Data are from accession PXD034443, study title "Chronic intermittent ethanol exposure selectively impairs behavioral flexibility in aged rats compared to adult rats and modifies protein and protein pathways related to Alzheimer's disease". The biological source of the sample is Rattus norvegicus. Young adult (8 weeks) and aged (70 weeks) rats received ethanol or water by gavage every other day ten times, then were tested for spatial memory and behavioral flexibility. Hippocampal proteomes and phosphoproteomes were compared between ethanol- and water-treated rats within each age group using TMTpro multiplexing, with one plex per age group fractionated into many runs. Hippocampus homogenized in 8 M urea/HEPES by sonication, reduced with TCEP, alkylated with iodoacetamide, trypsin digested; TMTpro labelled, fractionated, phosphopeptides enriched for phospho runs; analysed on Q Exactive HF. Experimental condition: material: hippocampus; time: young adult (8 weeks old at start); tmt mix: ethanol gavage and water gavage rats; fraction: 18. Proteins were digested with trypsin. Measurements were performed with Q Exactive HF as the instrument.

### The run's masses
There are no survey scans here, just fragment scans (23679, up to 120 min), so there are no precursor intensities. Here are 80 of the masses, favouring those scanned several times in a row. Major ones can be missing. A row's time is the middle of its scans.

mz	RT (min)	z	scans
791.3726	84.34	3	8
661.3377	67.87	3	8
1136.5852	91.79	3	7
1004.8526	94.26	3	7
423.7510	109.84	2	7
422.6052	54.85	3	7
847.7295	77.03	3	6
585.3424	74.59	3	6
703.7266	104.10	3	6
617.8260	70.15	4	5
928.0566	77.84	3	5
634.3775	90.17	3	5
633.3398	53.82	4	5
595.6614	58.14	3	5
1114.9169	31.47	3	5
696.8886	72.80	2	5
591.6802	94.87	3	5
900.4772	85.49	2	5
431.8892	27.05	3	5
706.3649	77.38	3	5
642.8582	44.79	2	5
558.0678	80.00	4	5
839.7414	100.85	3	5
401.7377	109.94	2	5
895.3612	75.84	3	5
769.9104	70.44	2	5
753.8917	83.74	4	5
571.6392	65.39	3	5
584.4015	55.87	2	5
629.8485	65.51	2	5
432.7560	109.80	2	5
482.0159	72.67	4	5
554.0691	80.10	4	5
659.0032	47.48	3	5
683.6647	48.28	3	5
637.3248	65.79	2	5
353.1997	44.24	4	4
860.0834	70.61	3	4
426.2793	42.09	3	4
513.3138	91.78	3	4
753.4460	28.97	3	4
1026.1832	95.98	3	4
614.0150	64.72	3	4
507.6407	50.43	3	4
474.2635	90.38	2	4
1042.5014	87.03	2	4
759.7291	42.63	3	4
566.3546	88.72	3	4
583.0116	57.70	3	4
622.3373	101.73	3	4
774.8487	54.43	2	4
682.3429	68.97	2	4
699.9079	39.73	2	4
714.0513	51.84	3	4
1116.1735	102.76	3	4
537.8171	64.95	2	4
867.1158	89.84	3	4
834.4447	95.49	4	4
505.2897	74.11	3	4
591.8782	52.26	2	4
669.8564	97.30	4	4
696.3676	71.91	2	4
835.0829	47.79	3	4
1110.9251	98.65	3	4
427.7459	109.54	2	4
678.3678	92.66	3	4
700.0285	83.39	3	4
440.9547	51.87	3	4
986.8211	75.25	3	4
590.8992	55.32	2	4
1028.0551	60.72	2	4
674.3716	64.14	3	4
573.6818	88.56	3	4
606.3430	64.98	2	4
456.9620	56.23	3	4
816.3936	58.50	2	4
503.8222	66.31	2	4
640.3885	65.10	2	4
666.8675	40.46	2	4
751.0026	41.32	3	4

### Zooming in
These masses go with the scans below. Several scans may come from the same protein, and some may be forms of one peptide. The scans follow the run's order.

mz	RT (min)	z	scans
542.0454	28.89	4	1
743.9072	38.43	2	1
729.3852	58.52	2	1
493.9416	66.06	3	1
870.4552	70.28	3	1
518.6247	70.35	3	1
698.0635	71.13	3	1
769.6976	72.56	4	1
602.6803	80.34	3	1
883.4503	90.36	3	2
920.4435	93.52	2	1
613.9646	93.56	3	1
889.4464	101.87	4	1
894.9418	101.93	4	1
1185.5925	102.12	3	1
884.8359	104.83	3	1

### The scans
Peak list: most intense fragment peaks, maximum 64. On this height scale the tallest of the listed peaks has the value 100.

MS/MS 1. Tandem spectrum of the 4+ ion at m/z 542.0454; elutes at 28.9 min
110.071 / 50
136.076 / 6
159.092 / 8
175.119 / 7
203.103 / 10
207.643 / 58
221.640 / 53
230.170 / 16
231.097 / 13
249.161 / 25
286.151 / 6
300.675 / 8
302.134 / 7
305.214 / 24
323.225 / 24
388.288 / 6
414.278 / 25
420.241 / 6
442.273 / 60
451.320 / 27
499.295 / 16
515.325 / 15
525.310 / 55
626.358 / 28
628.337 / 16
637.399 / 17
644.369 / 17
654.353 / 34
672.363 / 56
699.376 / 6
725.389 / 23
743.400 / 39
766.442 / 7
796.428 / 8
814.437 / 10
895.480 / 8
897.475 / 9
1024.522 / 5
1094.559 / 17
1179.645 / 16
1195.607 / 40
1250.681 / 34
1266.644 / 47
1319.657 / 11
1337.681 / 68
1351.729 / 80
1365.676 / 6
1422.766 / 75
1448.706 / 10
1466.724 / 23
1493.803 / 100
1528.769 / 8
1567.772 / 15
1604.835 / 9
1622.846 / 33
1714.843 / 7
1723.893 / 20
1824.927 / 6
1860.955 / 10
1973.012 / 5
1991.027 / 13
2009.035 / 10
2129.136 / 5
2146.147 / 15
Sequence: [TMTpro]-HTEAATAQREEWK[TMTpro]
P(correct): 99%
Lower-ranked matches: none
Explained peaks: 110.071 Imm-H, 159.092 Imm-W, 203.103 TE-28 internal, 221.640 b(1)^2+, 231.097 TE internal, 286.151 RE internal, 302.134 TEA internal, 305.214 cleaved tag, 414.278 a(1), 442.273 b(1), 451.320 y(1), 515.325 a(2), 525.310 b(2)-18, 637.399 y(2), 644.369 a(3), 654.353 b(3)-18, 672.363 b(3), 725.389 b(4)-18, 743.400 b(4), 766.442 y(3), 796.428 b(5)-18, 814.437 b(5), 895.480 y(4), 897.475 b(6)-18, 1179.645 y(6), 1250.681 y(7), 1351.729 y(8), 1422.766 y(9), 1493.803 y(10), 1528.769 b(11), 1604.835 y(11)-18, 1622.846 y(11), 1714.843 b(12), 1723.893 y(12)

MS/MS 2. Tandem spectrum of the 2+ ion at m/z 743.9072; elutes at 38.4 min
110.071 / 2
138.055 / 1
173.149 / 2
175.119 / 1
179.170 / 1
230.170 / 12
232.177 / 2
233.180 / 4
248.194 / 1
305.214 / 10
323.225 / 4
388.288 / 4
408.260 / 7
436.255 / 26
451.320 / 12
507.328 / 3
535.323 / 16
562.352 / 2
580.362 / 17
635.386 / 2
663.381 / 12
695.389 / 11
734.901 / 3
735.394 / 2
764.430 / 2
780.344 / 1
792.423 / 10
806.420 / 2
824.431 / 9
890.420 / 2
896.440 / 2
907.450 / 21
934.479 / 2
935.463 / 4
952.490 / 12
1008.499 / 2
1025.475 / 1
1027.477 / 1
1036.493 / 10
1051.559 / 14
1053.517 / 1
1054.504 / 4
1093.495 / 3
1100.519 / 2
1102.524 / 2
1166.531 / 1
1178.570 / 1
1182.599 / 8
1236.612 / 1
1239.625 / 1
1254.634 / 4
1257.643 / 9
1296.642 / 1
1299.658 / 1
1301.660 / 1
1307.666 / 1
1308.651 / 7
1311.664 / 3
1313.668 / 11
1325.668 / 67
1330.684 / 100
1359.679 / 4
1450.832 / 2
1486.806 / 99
Sequence: [TMTpro]-MVQEDEK[TMTpro]
P(correct): 99%
Lower-ranked matches: none
Explained peaks: 305.214 cleaved tag, 408.260 a(1), 436.255 b(1), 451.320 y(1), 507.328 a(2), 535.323 b(2), 562.352 y(2)-18, 580.362 y(2), 635.386 a(3), 663.381 b(3), 695.389 y(3), 734.901 prec-18^2+, 735.394 prec-17^2+, 764.430 a(4), 792.423 b(4), 806.420 y(4)-18, 824.431 y(4), 890.420 b(5)-17, 907.450 b(5), 934.479 y(5)-18, 935.463 y(5)-17, 952.490 y(5), 1008.499 a(6), 1036.493 b(6), 1051.559 y(6), 1486.806 prec

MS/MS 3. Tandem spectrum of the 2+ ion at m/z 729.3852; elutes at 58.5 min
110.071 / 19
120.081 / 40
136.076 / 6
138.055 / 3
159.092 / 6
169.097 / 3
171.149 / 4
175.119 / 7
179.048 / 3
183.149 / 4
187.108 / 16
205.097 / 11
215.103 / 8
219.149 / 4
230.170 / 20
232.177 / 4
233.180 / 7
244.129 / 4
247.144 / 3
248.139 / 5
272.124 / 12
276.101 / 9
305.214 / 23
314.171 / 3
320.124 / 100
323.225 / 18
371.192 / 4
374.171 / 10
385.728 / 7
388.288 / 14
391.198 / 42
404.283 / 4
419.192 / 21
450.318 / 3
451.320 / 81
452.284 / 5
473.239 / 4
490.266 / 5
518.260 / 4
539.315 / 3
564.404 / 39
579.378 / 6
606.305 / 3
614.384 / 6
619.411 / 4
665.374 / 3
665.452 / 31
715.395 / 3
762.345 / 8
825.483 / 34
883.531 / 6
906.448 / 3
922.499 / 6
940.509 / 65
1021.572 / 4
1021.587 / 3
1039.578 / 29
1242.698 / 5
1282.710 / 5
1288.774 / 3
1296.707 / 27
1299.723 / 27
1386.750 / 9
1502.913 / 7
Sequence: FGDVVDC[Carbamidomethyl]TLK[TMTpro]
P(correct): 99%
Lower-ranked matches: none
Explained peaks: 120.081 Imm-F, 187.108 DV-28 internal, 205.097 b(2), 215.103 DV internal, 272.124 GDV internal, 305.214 cleaved tag, 314.171 DVV internal, 320.124 b(3), 371.192 GDVV internal, 391.198 a(4), 419.192 b(4), 451.320 y(1), 490.266 a(5), 518.260 b(5), 564.404 y(2), 665.452 y(3), 825.483 y(4), 922.499 y(5)-18, 940.509 y(5), 1021.572 y(6)-18, 1039.578 y(6)

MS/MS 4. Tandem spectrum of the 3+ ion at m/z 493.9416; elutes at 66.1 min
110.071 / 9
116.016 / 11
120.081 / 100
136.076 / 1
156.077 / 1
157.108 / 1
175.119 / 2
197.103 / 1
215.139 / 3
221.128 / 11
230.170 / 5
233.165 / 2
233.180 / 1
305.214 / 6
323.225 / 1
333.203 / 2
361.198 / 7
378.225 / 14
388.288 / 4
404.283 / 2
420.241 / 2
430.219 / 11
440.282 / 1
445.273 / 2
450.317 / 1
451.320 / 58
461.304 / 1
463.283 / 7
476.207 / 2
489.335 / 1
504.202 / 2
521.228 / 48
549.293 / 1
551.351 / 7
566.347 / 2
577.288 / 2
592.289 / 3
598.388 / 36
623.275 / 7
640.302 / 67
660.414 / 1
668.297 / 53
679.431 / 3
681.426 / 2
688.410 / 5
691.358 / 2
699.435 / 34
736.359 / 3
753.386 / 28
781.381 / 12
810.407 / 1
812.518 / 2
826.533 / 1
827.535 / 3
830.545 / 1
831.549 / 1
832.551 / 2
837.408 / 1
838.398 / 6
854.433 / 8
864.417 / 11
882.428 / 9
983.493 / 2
Sequence: RGFC[Carbamidomethyl]FITFK[TMTpro]
P(correct): 99%
Lower-ranked matches: none
Explained peaks: 120.081 Imm-F, 197.103 b(2)-17, 215.139 IT internal, 305.214 cleaved tag, 333.203 a(3), 361.198 b(3), 451.320 y(1), 504.202 b(4)-17, 521.228 b(4), 598.388 y(2), 640.302 a(5), 668.297 b(5), 681.426 y(3)-18, 699.435 y(3), 753.386 a(6), 781.381 b(6), 812.518 y(4), 854.433 a(7), 864.417 b(7)-18, 882.428 b(7)

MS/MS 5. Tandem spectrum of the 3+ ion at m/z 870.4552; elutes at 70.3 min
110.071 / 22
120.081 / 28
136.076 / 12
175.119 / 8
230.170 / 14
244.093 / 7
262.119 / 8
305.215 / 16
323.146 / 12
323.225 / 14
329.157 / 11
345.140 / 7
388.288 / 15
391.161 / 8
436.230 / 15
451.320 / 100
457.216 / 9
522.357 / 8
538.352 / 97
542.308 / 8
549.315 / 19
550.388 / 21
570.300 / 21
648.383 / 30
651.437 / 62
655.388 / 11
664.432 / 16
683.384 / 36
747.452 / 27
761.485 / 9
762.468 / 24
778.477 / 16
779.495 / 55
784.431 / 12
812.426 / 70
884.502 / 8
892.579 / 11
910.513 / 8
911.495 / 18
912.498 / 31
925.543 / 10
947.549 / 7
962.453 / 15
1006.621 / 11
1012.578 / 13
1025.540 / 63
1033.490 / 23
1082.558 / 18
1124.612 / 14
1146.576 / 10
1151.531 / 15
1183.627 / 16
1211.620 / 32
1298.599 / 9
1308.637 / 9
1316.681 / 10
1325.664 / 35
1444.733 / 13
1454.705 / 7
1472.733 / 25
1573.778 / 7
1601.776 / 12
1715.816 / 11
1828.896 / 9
Sequence: GAHGIIVVYDVTDQESFNNVK[TMTpro]
P(correct): 99%
Lower-ranked matches: none
Explained peaks: 110.071 Imm-H, 120.081 Imm-F, 136.076 Imm-Y, 305.215 cleaved tag, 323.146 b(4), 345.140 TDQ internal, 436.230 b(5), 451.320 y(1), 549.315 b(6), 550.388 y(2), 648.383 b(7), 664.432 y(3), 747.452 b(8), 778.477 y(4), 910.513 b(9), 925.543 y(5), 1012.578 y(6), 1025.540 b(10), 1124.612 b(11)

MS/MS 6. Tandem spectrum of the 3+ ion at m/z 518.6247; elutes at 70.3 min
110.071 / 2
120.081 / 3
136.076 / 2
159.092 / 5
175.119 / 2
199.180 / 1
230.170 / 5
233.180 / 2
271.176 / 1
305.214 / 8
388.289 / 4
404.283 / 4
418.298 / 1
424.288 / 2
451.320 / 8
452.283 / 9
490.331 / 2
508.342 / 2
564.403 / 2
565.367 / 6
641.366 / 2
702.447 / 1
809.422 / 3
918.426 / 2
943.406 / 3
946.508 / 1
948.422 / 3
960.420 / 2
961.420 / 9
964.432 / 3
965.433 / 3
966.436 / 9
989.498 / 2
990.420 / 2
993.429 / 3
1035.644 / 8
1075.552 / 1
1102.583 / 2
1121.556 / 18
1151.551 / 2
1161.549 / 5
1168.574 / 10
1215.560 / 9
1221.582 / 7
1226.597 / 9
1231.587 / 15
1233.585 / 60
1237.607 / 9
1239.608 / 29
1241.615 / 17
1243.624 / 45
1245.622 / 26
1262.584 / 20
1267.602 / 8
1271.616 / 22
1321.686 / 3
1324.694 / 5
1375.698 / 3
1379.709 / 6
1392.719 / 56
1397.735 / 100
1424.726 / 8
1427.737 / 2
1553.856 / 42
Sequence: no confident match

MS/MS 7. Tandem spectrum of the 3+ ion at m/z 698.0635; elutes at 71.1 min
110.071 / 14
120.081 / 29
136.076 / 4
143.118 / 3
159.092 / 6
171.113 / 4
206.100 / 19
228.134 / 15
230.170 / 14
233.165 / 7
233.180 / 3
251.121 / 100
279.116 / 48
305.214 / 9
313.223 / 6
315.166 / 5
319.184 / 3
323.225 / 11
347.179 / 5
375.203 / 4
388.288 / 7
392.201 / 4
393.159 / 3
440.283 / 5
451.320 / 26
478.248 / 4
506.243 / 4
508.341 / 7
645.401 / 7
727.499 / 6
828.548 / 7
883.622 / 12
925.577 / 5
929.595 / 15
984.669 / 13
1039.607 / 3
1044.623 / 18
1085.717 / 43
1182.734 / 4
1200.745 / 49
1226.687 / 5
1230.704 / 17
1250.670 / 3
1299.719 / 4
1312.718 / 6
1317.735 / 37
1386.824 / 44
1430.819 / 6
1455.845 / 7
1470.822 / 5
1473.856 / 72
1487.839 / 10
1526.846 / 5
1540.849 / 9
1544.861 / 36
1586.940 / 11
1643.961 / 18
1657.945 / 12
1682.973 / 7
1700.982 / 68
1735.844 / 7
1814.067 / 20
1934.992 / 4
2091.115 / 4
Sequence: MFIGGLSWDTTK[TMTpro]K[TMTpro]
P(correct): 99%
Lower-ranked matches: none
Explained peaks: 120.081 Imm-F, 143.118 IG-28 internal, 159.092 Imm-W, 171.113 IG internal, 228.134 IGG internal, 251.121 a(2), 279.116 b(2), 305.214 cleaved tag, 315.166 GGLS internal, 375.203 FIGG internal, 392.201 b(3), 451.320 y(1), 478.248 a(5), 506.243 b(5), 883.622 y(2), 984.669 y(3), 1085.717 y(4), 1182.734 y(5)-18, 1200.745 y(5), 1386.824 y(6), 1455.845 y(7)-18, 1473.856 y(7), 1586.940 y(8), 1643.961 y(9), 1682.973 y(10)-18, 1700.982 y(10), 1814.067 y(11)

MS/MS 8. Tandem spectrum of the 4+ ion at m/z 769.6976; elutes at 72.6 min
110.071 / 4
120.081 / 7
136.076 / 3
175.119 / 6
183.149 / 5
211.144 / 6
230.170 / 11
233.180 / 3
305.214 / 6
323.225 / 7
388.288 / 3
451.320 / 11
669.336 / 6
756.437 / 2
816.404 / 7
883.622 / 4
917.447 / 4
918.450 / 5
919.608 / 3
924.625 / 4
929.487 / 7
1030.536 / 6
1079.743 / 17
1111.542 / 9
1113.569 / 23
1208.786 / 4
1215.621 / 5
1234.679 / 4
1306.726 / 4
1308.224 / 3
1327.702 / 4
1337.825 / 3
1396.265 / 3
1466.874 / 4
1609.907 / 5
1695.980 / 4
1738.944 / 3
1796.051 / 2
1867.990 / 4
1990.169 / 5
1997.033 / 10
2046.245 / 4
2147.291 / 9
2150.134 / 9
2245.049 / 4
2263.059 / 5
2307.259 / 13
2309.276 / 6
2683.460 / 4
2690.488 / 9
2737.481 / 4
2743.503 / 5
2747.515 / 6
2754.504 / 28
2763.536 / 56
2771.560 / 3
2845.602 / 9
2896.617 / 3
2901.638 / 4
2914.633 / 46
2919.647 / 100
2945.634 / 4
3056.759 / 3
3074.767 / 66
Sequence: [TMTpro]-GFC[Carbamidomethyl]FITFK[TMTpro]EEEPVK[TMTpro]K[TMTpro]
P(correct): 99%
Lower-ranked matches: none
Explained peaks: 120.081 Imm-F, 305.214 cleaved tag, 451.320 y(1), 669.336 b(3), 816.404 b(4), 883.622 y(2), 929.487 b(5), 1030.536 b(6), 1079.743 y(4), 1208.786 y(5), 1337.825 y(6), 1466.874 y(7), 1609.907 b(8), 1738.944 b(9), 1867.990 b(10), 1997.033 b(11), 2046.245 y(9), 2147.291 y(10)

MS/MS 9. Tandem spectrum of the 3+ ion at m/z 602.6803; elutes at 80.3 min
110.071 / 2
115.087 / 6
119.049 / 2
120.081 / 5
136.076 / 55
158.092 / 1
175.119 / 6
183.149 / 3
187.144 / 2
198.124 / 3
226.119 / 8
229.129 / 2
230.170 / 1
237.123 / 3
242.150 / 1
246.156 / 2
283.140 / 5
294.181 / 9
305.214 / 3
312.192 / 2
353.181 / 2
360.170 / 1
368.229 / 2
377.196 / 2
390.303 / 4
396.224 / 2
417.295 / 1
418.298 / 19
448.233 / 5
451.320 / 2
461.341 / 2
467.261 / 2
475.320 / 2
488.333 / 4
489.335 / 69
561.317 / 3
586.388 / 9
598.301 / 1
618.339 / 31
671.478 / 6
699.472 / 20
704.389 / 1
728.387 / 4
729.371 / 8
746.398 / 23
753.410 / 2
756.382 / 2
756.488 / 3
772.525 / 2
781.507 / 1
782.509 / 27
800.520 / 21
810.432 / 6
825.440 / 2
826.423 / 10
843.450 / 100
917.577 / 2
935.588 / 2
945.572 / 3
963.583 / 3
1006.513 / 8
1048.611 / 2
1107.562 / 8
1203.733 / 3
Sequence: [TMTpro]-LAPITYPQGLAMAR
P(correct): 99%
Lower-ranked matches: none
Explained peaks: 136.076 Imm-Y, 158.092 y(1)-17, 175.119 y(1), 198.124 PQ-28 internal, 226.119 PQ internal, 229.129 y(2)-17, 242.150 GLA internal, 246.156 y(2), 283.140 PQG internal, 294.181 PIT-18 internal, 305.214 cleaved tag, 312.192 PIT internal, 360.170 y(3)-17, 377.196 y(3), 390.303 a(1), 396.224 PQGL internal, 418.298 b(1), 448.233 y(4), 461.341 a(2), 467.261 PQGLA internal, 489.335 b(2), 561.317 y(5), 586.388 b(3), 598.301 PQGLAM internal, 618.339 y(6), 671.478 a(4), 699.472 b(4), 729.371 y(7)-17, 746.398 y(7), 772.525 a(5), 782.509 b(5)-18, 800.520 b(5), 826.423 y(8)-17, 843.450 y(8), 935.588 a(6), 945.572 b(6)-18, 963.583 b(6), 1006.513 y(9), 1107.562 y(10)

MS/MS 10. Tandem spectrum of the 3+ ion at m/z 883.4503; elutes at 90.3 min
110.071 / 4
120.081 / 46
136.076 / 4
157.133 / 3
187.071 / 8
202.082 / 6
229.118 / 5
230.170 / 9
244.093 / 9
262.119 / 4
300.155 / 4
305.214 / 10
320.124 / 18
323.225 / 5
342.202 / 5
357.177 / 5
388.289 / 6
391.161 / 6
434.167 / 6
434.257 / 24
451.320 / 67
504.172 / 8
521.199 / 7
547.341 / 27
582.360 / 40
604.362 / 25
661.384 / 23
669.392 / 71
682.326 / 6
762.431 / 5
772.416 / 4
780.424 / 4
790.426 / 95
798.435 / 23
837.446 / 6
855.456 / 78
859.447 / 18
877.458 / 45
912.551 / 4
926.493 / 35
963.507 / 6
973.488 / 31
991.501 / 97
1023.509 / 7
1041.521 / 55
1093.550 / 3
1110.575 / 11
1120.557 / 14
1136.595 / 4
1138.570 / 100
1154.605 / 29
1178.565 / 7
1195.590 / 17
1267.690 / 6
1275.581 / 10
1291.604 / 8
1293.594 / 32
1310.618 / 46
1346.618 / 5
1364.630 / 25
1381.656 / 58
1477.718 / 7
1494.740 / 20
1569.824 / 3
Sequence: [TMTpro]-ELGGESNFGDALLDAGESMK[TMTpro]
P(correct): 99%
Lower-ranked matches: none
Explained peaks: 120.081 Imm-F, 187.071 GE internal, 202.082 SN internal, 229.118 LD internal, 244.093 GGE internal, 262.119 NF internal, 300.155 DAL internal, 305.214 cleaved tag, 320.124 FGD internal, 342.202 LLD internal, 357.177 LGGE internal, 391.161 FGDA internal, 434.167 NFGD internal, 434.257 b(1), 451.320 y(1), 547.341 b(2), 582.360 y(2), 604.362 b(3), 661.384 b(4), 669.392 y(3), 762.431 a(5), 772.416 b(5)-18, 780.424 y(4)-18, 790.426 b(5), 798.435 y(4), 837.446 y(5)-18, 855.456 y(5), 859.447 b(6)-18, 877.458 b(6), 926.493 y(6), 963.507 a(7), 973.488 b(7)-18, 991.501 b(7), 1023.509 y(7)-18, 1041.521 y(7), 1110.575 a(8), 1120.557 b(8)-18, 1136.595 y(8)-18, 1138.570 b(8), 1154.605 y(8), 1178.565 b(9)-17, 1195.590 b(9), 1267.690 y(9), 1293.594 b(10)-17, 1310.618 b(10), 1364.630 b(11)-17, 1381.656 b(11), 1477.718 b(12)-17, 1494.740 b(12)

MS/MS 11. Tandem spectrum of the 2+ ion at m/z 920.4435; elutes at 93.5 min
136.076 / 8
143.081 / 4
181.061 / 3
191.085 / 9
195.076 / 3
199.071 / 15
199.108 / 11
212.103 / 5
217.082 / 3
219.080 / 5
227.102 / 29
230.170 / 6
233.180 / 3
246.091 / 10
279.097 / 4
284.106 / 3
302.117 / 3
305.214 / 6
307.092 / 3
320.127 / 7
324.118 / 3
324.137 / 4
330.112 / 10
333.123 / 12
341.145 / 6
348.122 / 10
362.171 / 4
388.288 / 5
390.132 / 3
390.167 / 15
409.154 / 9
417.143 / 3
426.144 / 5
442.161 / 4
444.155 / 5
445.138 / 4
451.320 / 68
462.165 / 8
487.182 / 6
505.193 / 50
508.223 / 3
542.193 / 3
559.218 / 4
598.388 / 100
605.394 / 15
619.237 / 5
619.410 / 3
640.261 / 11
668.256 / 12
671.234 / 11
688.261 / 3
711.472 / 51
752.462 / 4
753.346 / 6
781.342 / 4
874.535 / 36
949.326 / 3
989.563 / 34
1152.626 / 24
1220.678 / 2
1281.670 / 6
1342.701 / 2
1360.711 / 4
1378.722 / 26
Sequence: [Acetyl]-SSMNPEYDYLFK[TMTpro]
P(correct): 99%
Lower-ranked matches: none
Explained peaks: 136.076 Imm-Y, 191.085 SM-28 internal, 199.071 b(2)-18, 199.108 PE-28 internal, 212.103 NP internal, 217.082 b(2), 219.080 SM internal, 227.102 PE internal, 246.091 MN internal, 279.097 YD internal, 305.214 cleaved tag, 320.127 a(3), 330.112 b(3)-18, 333.123 SMN internal, 341.145 NPE internal, 348.122 b(3), 390.167 PEY internal, 442.161 YDY internal, 444.155 b(4)-18, 445.138 b(4)-17, 451.320 y(1), 462.165 b(4), 505.193 PEYD internal, 542.193 b(5)-17, 559.218 b(5), 598.388 y(2), 668.256 PEYDY internal, 671.234 b(6)-17, 688.261 b(6), 711.472 y(3), 781.342 PEYDYL internal, 874.535 y(4), 949.326 b(8)-17, 989.563 y(5), 1152.626 y(6), 1281.670 y(7), 1360.711 y(8)-18, 1378.722 y(8)

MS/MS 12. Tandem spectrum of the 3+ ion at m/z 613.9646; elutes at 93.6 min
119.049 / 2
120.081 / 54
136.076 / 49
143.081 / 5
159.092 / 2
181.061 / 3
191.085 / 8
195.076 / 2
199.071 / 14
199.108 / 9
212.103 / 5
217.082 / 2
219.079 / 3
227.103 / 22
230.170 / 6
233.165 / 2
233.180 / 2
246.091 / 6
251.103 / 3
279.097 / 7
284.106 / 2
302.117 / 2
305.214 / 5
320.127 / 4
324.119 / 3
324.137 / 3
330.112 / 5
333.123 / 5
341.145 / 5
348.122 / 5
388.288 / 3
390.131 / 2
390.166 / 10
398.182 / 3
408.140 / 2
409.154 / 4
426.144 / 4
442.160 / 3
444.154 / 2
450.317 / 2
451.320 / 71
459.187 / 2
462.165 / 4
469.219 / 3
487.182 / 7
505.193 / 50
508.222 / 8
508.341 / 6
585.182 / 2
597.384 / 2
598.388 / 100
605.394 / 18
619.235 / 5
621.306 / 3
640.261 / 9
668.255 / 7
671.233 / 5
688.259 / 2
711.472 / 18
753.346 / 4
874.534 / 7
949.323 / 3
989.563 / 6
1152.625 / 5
Same neutral mass as scan 11, at another charge and at about the same time. The peaks in common include scan 11's b(4), b(6), y(1), y(2), y(3), y(4), y(5) and y(6).
Sequence: [Acetyl]-SSMNPEYDYLFK[TMTpro]
P(correct): 99%
Lower-ranked matches: none
Explained peaks: 120.081 Imm-F, 136.076 Imm-Y, 191.085 SM-28 internal, 199.071 b(2)-18, 199.108 PE-28 internal, 212.103 NP internal, 217.082 b(2), 219.079 SM internal, 227.103 PE internal, 246.091 MN internal, 251.103 YD-28 internal, 279.097 YD internal, 305.214 cleaved tag, 320.127 a(3), 330.112 b(3)-18, 333.123 SMN internal, 341.145 NPE internal, 348.122 b(3), 390.131 EYD-18 internal, 390.166 PEY internal, 408.140 EYD internal, 442.160 YDY internal, 444.154 b(4)-18, 451.320 y(1), 462.165 b(4), 505.193 PEYD internal, 598.388 y(2), 668.255 PEYDY internal, 671.233 b(6)-17, 688.259 b(6), 711.472 y(3), 874.534 y(4), 949.323 b(8)-17, 989.563 y(5), 1152.625 y(6)

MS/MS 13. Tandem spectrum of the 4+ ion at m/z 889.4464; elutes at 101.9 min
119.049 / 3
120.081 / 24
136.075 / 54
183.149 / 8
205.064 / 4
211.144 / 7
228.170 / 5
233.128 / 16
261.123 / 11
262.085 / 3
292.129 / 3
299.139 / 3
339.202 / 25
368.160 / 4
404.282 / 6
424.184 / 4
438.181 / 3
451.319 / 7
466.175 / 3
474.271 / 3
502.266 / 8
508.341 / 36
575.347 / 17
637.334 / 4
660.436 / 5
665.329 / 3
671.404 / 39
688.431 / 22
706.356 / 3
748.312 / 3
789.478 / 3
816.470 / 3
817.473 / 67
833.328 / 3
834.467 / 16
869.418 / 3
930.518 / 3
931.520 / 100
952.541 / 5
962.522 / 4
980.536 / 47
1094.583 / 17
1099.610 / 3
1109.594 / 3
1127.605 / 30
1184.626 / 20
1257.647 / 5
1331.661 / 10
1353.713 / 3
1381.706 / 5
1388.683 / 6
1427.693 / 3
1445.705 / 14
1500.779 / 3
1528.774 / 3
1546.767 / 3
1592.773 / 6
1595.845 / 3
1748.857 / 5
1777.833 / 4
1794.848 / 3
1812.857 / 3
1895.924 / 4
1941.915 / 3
Sequence: [TMTpro]-VGNIEYFGM[Oxidation]GGFYGFPLQYYPYYGK[TMTpro]
P(correct): 99%
Lower-ranked matches: none
Explained peaks: 120.081 Imm-F, 136.075 Imm-Y, 183.149 PL-28 internal, 205.064 GM[Oxidation] internal, 211.144 PL internal, 233.128 YP-28 internal, 261.123 YP internal, 262.085 GM[Oxidation]G internal, 292.129 QY internal, 339.202 PLQ internal, 368.160 YFG internal, 404.282 b(1), 424.184 YYP internal, 451.319 y(1), 502.266 PLQY internal, 508.341 y(2), 575.347 b(3), 660.436 a(4), 665.329 PLQYY internal, 671.404 y(3), 688.431 b(4), 789.478 a(5), 817.473 b(5), 834.467 y(4), 931.520 y(5), 952.541 a(6), 962.522 b(6)-18, 980.536 b(6), 1094.583 y(6), 1099.610 a(7), 1109.594 b(7)-18, 1127.605 b(7), 1184.626 b(8), 1257.647 y(7), 1331.661 b(9), 1381.706 b(11)-64, 1388.683 b(10), 1427.693 b(11)-18, 1445.705 b(11), 1528.774 b(12)-64, 1592.773 b(12), 1595.845 y(10), 1748.857 b(14)-64, 1794.848 b(14)-18, 1812.857 b(14), 1895.924 b(15)-64, 1941.915 b(15)-18

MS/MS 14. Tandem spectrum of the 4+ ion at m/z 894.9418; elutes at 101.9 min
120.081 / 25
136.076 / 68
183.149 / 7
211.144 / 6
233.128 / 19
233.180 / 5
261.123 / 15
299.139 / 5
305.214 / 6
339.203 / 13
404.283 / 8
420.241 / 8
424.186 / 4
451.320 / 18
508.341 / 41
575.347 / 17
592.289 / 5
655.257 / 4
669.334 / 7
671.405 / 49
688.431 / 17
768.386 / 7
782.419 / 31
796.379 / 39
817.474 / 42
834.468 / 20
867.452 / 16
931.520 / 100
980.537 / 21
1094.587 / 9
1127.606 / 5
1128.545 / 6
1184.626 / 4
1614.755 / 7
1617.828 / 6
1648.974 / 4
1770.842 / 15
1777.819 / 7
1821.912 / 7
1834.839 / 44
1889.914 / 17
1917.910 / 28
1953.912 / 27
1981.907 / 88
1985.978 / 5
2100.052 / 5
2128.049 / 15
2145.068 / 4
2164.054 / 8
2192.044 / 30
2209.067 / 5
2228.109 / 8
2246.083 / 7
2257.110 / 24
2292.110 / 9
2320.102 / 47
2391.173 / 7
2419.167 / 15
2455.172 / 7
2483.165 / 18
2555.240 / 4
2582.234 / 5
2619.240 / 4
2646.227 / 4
Sequence: no peptide assigned

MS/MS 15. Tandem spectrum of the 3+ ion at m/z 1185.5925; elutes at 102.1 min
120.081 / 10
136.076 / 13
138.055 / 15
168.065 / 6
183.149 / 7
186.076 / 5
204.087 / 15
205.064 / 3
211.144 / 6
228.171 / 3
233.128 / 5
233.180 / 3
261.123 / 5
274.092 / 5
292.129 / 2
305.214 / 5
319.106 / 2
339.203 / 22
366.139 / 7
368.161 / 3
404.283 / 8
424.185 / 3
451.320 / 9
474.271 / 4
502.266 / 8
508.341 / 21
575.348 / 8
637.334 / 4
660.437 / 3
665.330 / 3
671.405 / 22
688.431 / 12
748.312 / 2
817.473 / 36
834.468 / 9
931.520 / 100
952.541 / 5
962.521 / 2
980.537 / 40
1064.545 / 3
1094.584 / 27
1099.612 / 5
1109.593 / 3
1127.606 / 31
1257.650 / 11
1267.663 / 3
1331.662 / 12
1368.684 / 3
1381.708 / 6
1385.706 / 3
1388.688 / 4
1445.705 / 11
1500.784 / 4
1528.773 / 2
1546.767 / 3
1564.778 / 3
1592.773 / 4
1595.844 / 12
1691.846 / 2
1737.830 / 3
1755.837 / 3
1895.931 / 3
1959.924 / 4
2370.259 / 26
Same neutral mass as scan 13, at another charge and at about the same time. The peaks in common include that scan's y(1), y(2), y(3), y(4), y(5), y(6), y(7) and y(10).
Sequence: [TMTpro]-VGNIEYFGM[Oxidation]GGFYGFPLQYYPYYGK[TMTpro]
P(correct): 99%
Lower-ranked matches: none
Explained peaks: 120.081 Imm-F, 136.076 Imm-Y, 183.149 PL-28 internal, 205.064 GM[Oxidation] internal, 211.144 PL internal, 233.128 YP-28 internal, 261.123 YP internal, 292.129 QY internal, 305.214 cleaved tag, 319.106 GM[Oxidation]GG internal, 339.203 PLQ internal, 368.161 YFG internal, 404.283 b(1), 424.185 YYP internal, 451.320 y(1), 502.266 PLQY internal, 508.341 y(2), 575.348 b(3), 660.437 a(4), 665.330 PLQYY internal, 671.405 y(3), 688.431 b(4), 817.473 b(5), 834.468 y(4), 931.520 y(5), 952.541 a(6), 962.521 b(6)-18, 980.537 b(6), 1094.584 y(6), 1099.612 a(7), 1109.593 b(7)-18, 1127.606 b(7), 1257.650 y(7), 1267.663 b(9)-64, 1331.662 b(9), 1368.684 y(8)-17, 1381.708 b(11)-64, 1385.706 y(8), 1388.688 b(10), 1445.705 b(11), 1528.773 b(12)-64, 1564.778 a(12), 1592.773 b(12), 1595.844 y(10), 1691.846 b(13)-64, 1737.830 b(13)-18, 1755.837 b(13), 1895.931 b(15)-64, 1959.924 b(15)

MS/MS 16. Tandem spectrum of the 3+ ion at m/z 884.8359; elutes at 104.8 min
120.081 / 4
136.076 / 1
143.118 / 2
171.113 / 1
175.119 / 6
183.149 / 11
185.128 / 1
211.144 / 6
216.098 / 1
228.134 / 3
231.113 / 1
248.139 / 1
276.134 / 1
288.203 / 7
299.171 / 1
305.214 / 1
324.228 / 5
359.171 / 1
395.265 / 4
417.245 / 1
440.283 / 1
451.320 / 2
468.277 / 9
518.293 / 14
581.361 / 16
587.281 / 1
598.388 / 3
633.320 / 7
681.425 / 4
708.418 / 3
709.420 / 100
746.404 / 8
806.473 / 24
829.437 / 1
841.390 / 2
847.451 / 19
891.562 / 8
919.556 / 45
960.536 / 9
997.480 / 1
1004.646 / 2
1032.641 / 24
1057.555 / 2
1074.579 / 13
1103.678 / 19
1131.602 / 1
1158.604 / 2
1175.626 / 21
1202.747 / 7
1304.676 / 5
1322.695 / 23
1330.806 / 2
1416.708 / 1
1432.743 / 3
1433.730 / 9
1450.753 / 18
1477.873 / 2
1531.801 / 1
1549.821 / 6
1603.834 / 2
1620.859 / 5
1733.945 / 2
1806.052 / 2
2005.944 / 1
Sequence: [TMTpro]-YLQPLLAVQFTNLTLDTEIR
P(correct): 99%
Lower-ranked matches: none
Explained peaks: 120.081 Imm-F, 136.076 Imm-Y, 143.118 AV-28 internal, 171.113 AV internal, 175.119 y(1), 183.149 PL-28 internal, 185.128 LA internal, 211.144 PL internal, 216.098 TN internal, 228.134 VQ internal, 248.139 QF-28 internal, 276.134 QF internal, 288.203 y(2), 299.171 AVQ internal, 305.214 cleaved tag, 324.228 PLL internal, 395.265 PLLA internal, 417.245 y(3), 440.283 a(1), 468.277 b(1), 518.293 y(4), 581.361 b(2), 633.320 y(5), 681.425 a(3), 709.420 b(3), 746.404 y(6), 806.473 b(4), 829.437 y(7)-18, 847.451 y(7), 891.562 a(5), 919.556 b(5), 960.536 y(8), 1004.646 a(6), 1032.641 b(6), 1057.555 y(9)-17, 1074.579 y(9), 1103.678 b(7), 1158.604 y(10)-17, 1175.626 y(10), 1202.747 b(8), 1304.676 y(11)-18, 1322.695 y(11), 1330.806 b(9), 1432.743 y(12)-18, 1433.730 y(12)-17, 1450.753 y(12), 1477.873 b(10), 1531.801 y(13)-18, 1549.821 y(13), 1603.834 y(14)-17, 1620.859 y(14), 1733.945 y(15), 1806.052 b(13)

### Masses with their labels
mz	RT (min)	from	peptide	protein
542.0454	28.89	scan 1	[TMTpro]-HTEAATAQREEWK[TMTpro]	Hnrnpd
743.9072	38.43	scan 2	[TMTpro]-MVQEDEK[TMTpro]	Arhgef9
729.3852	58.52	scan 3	FGDVVDC[Carbamidomethyl]TLK[TMTpro]	Hnrnpd
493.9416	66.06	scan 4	RGFC[Carbamidomethyl]FITFK[TMTpro]	Hnrnpd
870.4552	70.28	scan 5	GAHGIIVVYDVTDQESFNNVK[TMTpro]	Rab1A
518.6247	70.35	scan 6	unknown	-
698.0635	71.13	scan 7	MFIGGLSWDTTK[TMTpro]K[TMTpro]	Hnrnpd
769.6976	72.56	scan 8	[TMTpro]-GFC[Carbamidomethyl]FITFK[TMTpro]EEEPVK[TMTpro]K[TMTpro]	Hnrnpd
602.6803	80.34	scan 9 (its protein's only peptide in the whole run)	[TMTpro]-LAPITYPQGLAMAR	Rac3 (rests on one peptide)
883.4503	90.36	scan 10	[TMTpro]-ELGGESNFGDALLDAGESMK[TMTpro]	Sh3gl1
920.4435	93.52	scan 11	[Acetyl]-SSMNPEYDYLFK[TMTpro]	Rab1A
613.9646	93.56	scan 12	[Acetyl]-SSMNPEYDYLFK[TMTpro]	Rab1A
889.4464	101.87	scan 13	[TMTpro]-VGNIEYFGM[Oxidation]GGFYGFPLQYYPYYGK[TMTpro]	Atp1b1
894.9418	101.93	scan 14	unknown	-
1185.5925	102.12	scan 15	[TMTpro]-VGNIEYFGM[Oxidation]GGFYGFPLQYYPYYGK[TMTpro]	Atp1b1
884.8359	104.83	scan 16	[TMTpro]-YLQPLLAVQFTNLTLDTEIR	Atp1b1

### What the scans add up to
- Scans 1, 3, 4, 7 and 8: 5 peptides of Heterogeneous nuclear ribonucleoprotein D0 (Hnrnpd, Q9JJ54). These scans cover residues 84-109, 118-127 and 221-236 of its 353 residues.
- Scans 5, 11 and 12: 2 peptides of Ras-related protein Rab-1A (Rab1A, Q6NYB7). These scans cover residues 2-13 and 83-103 of its 205 residues.
- Scans 13, 15 and 16: 2 peptides of Sodium/potassium-transporting ATPase subunit beta-1 (Atp1b1, P07340). These scans cover residues 225-249 and 255-274 of its 304 residues.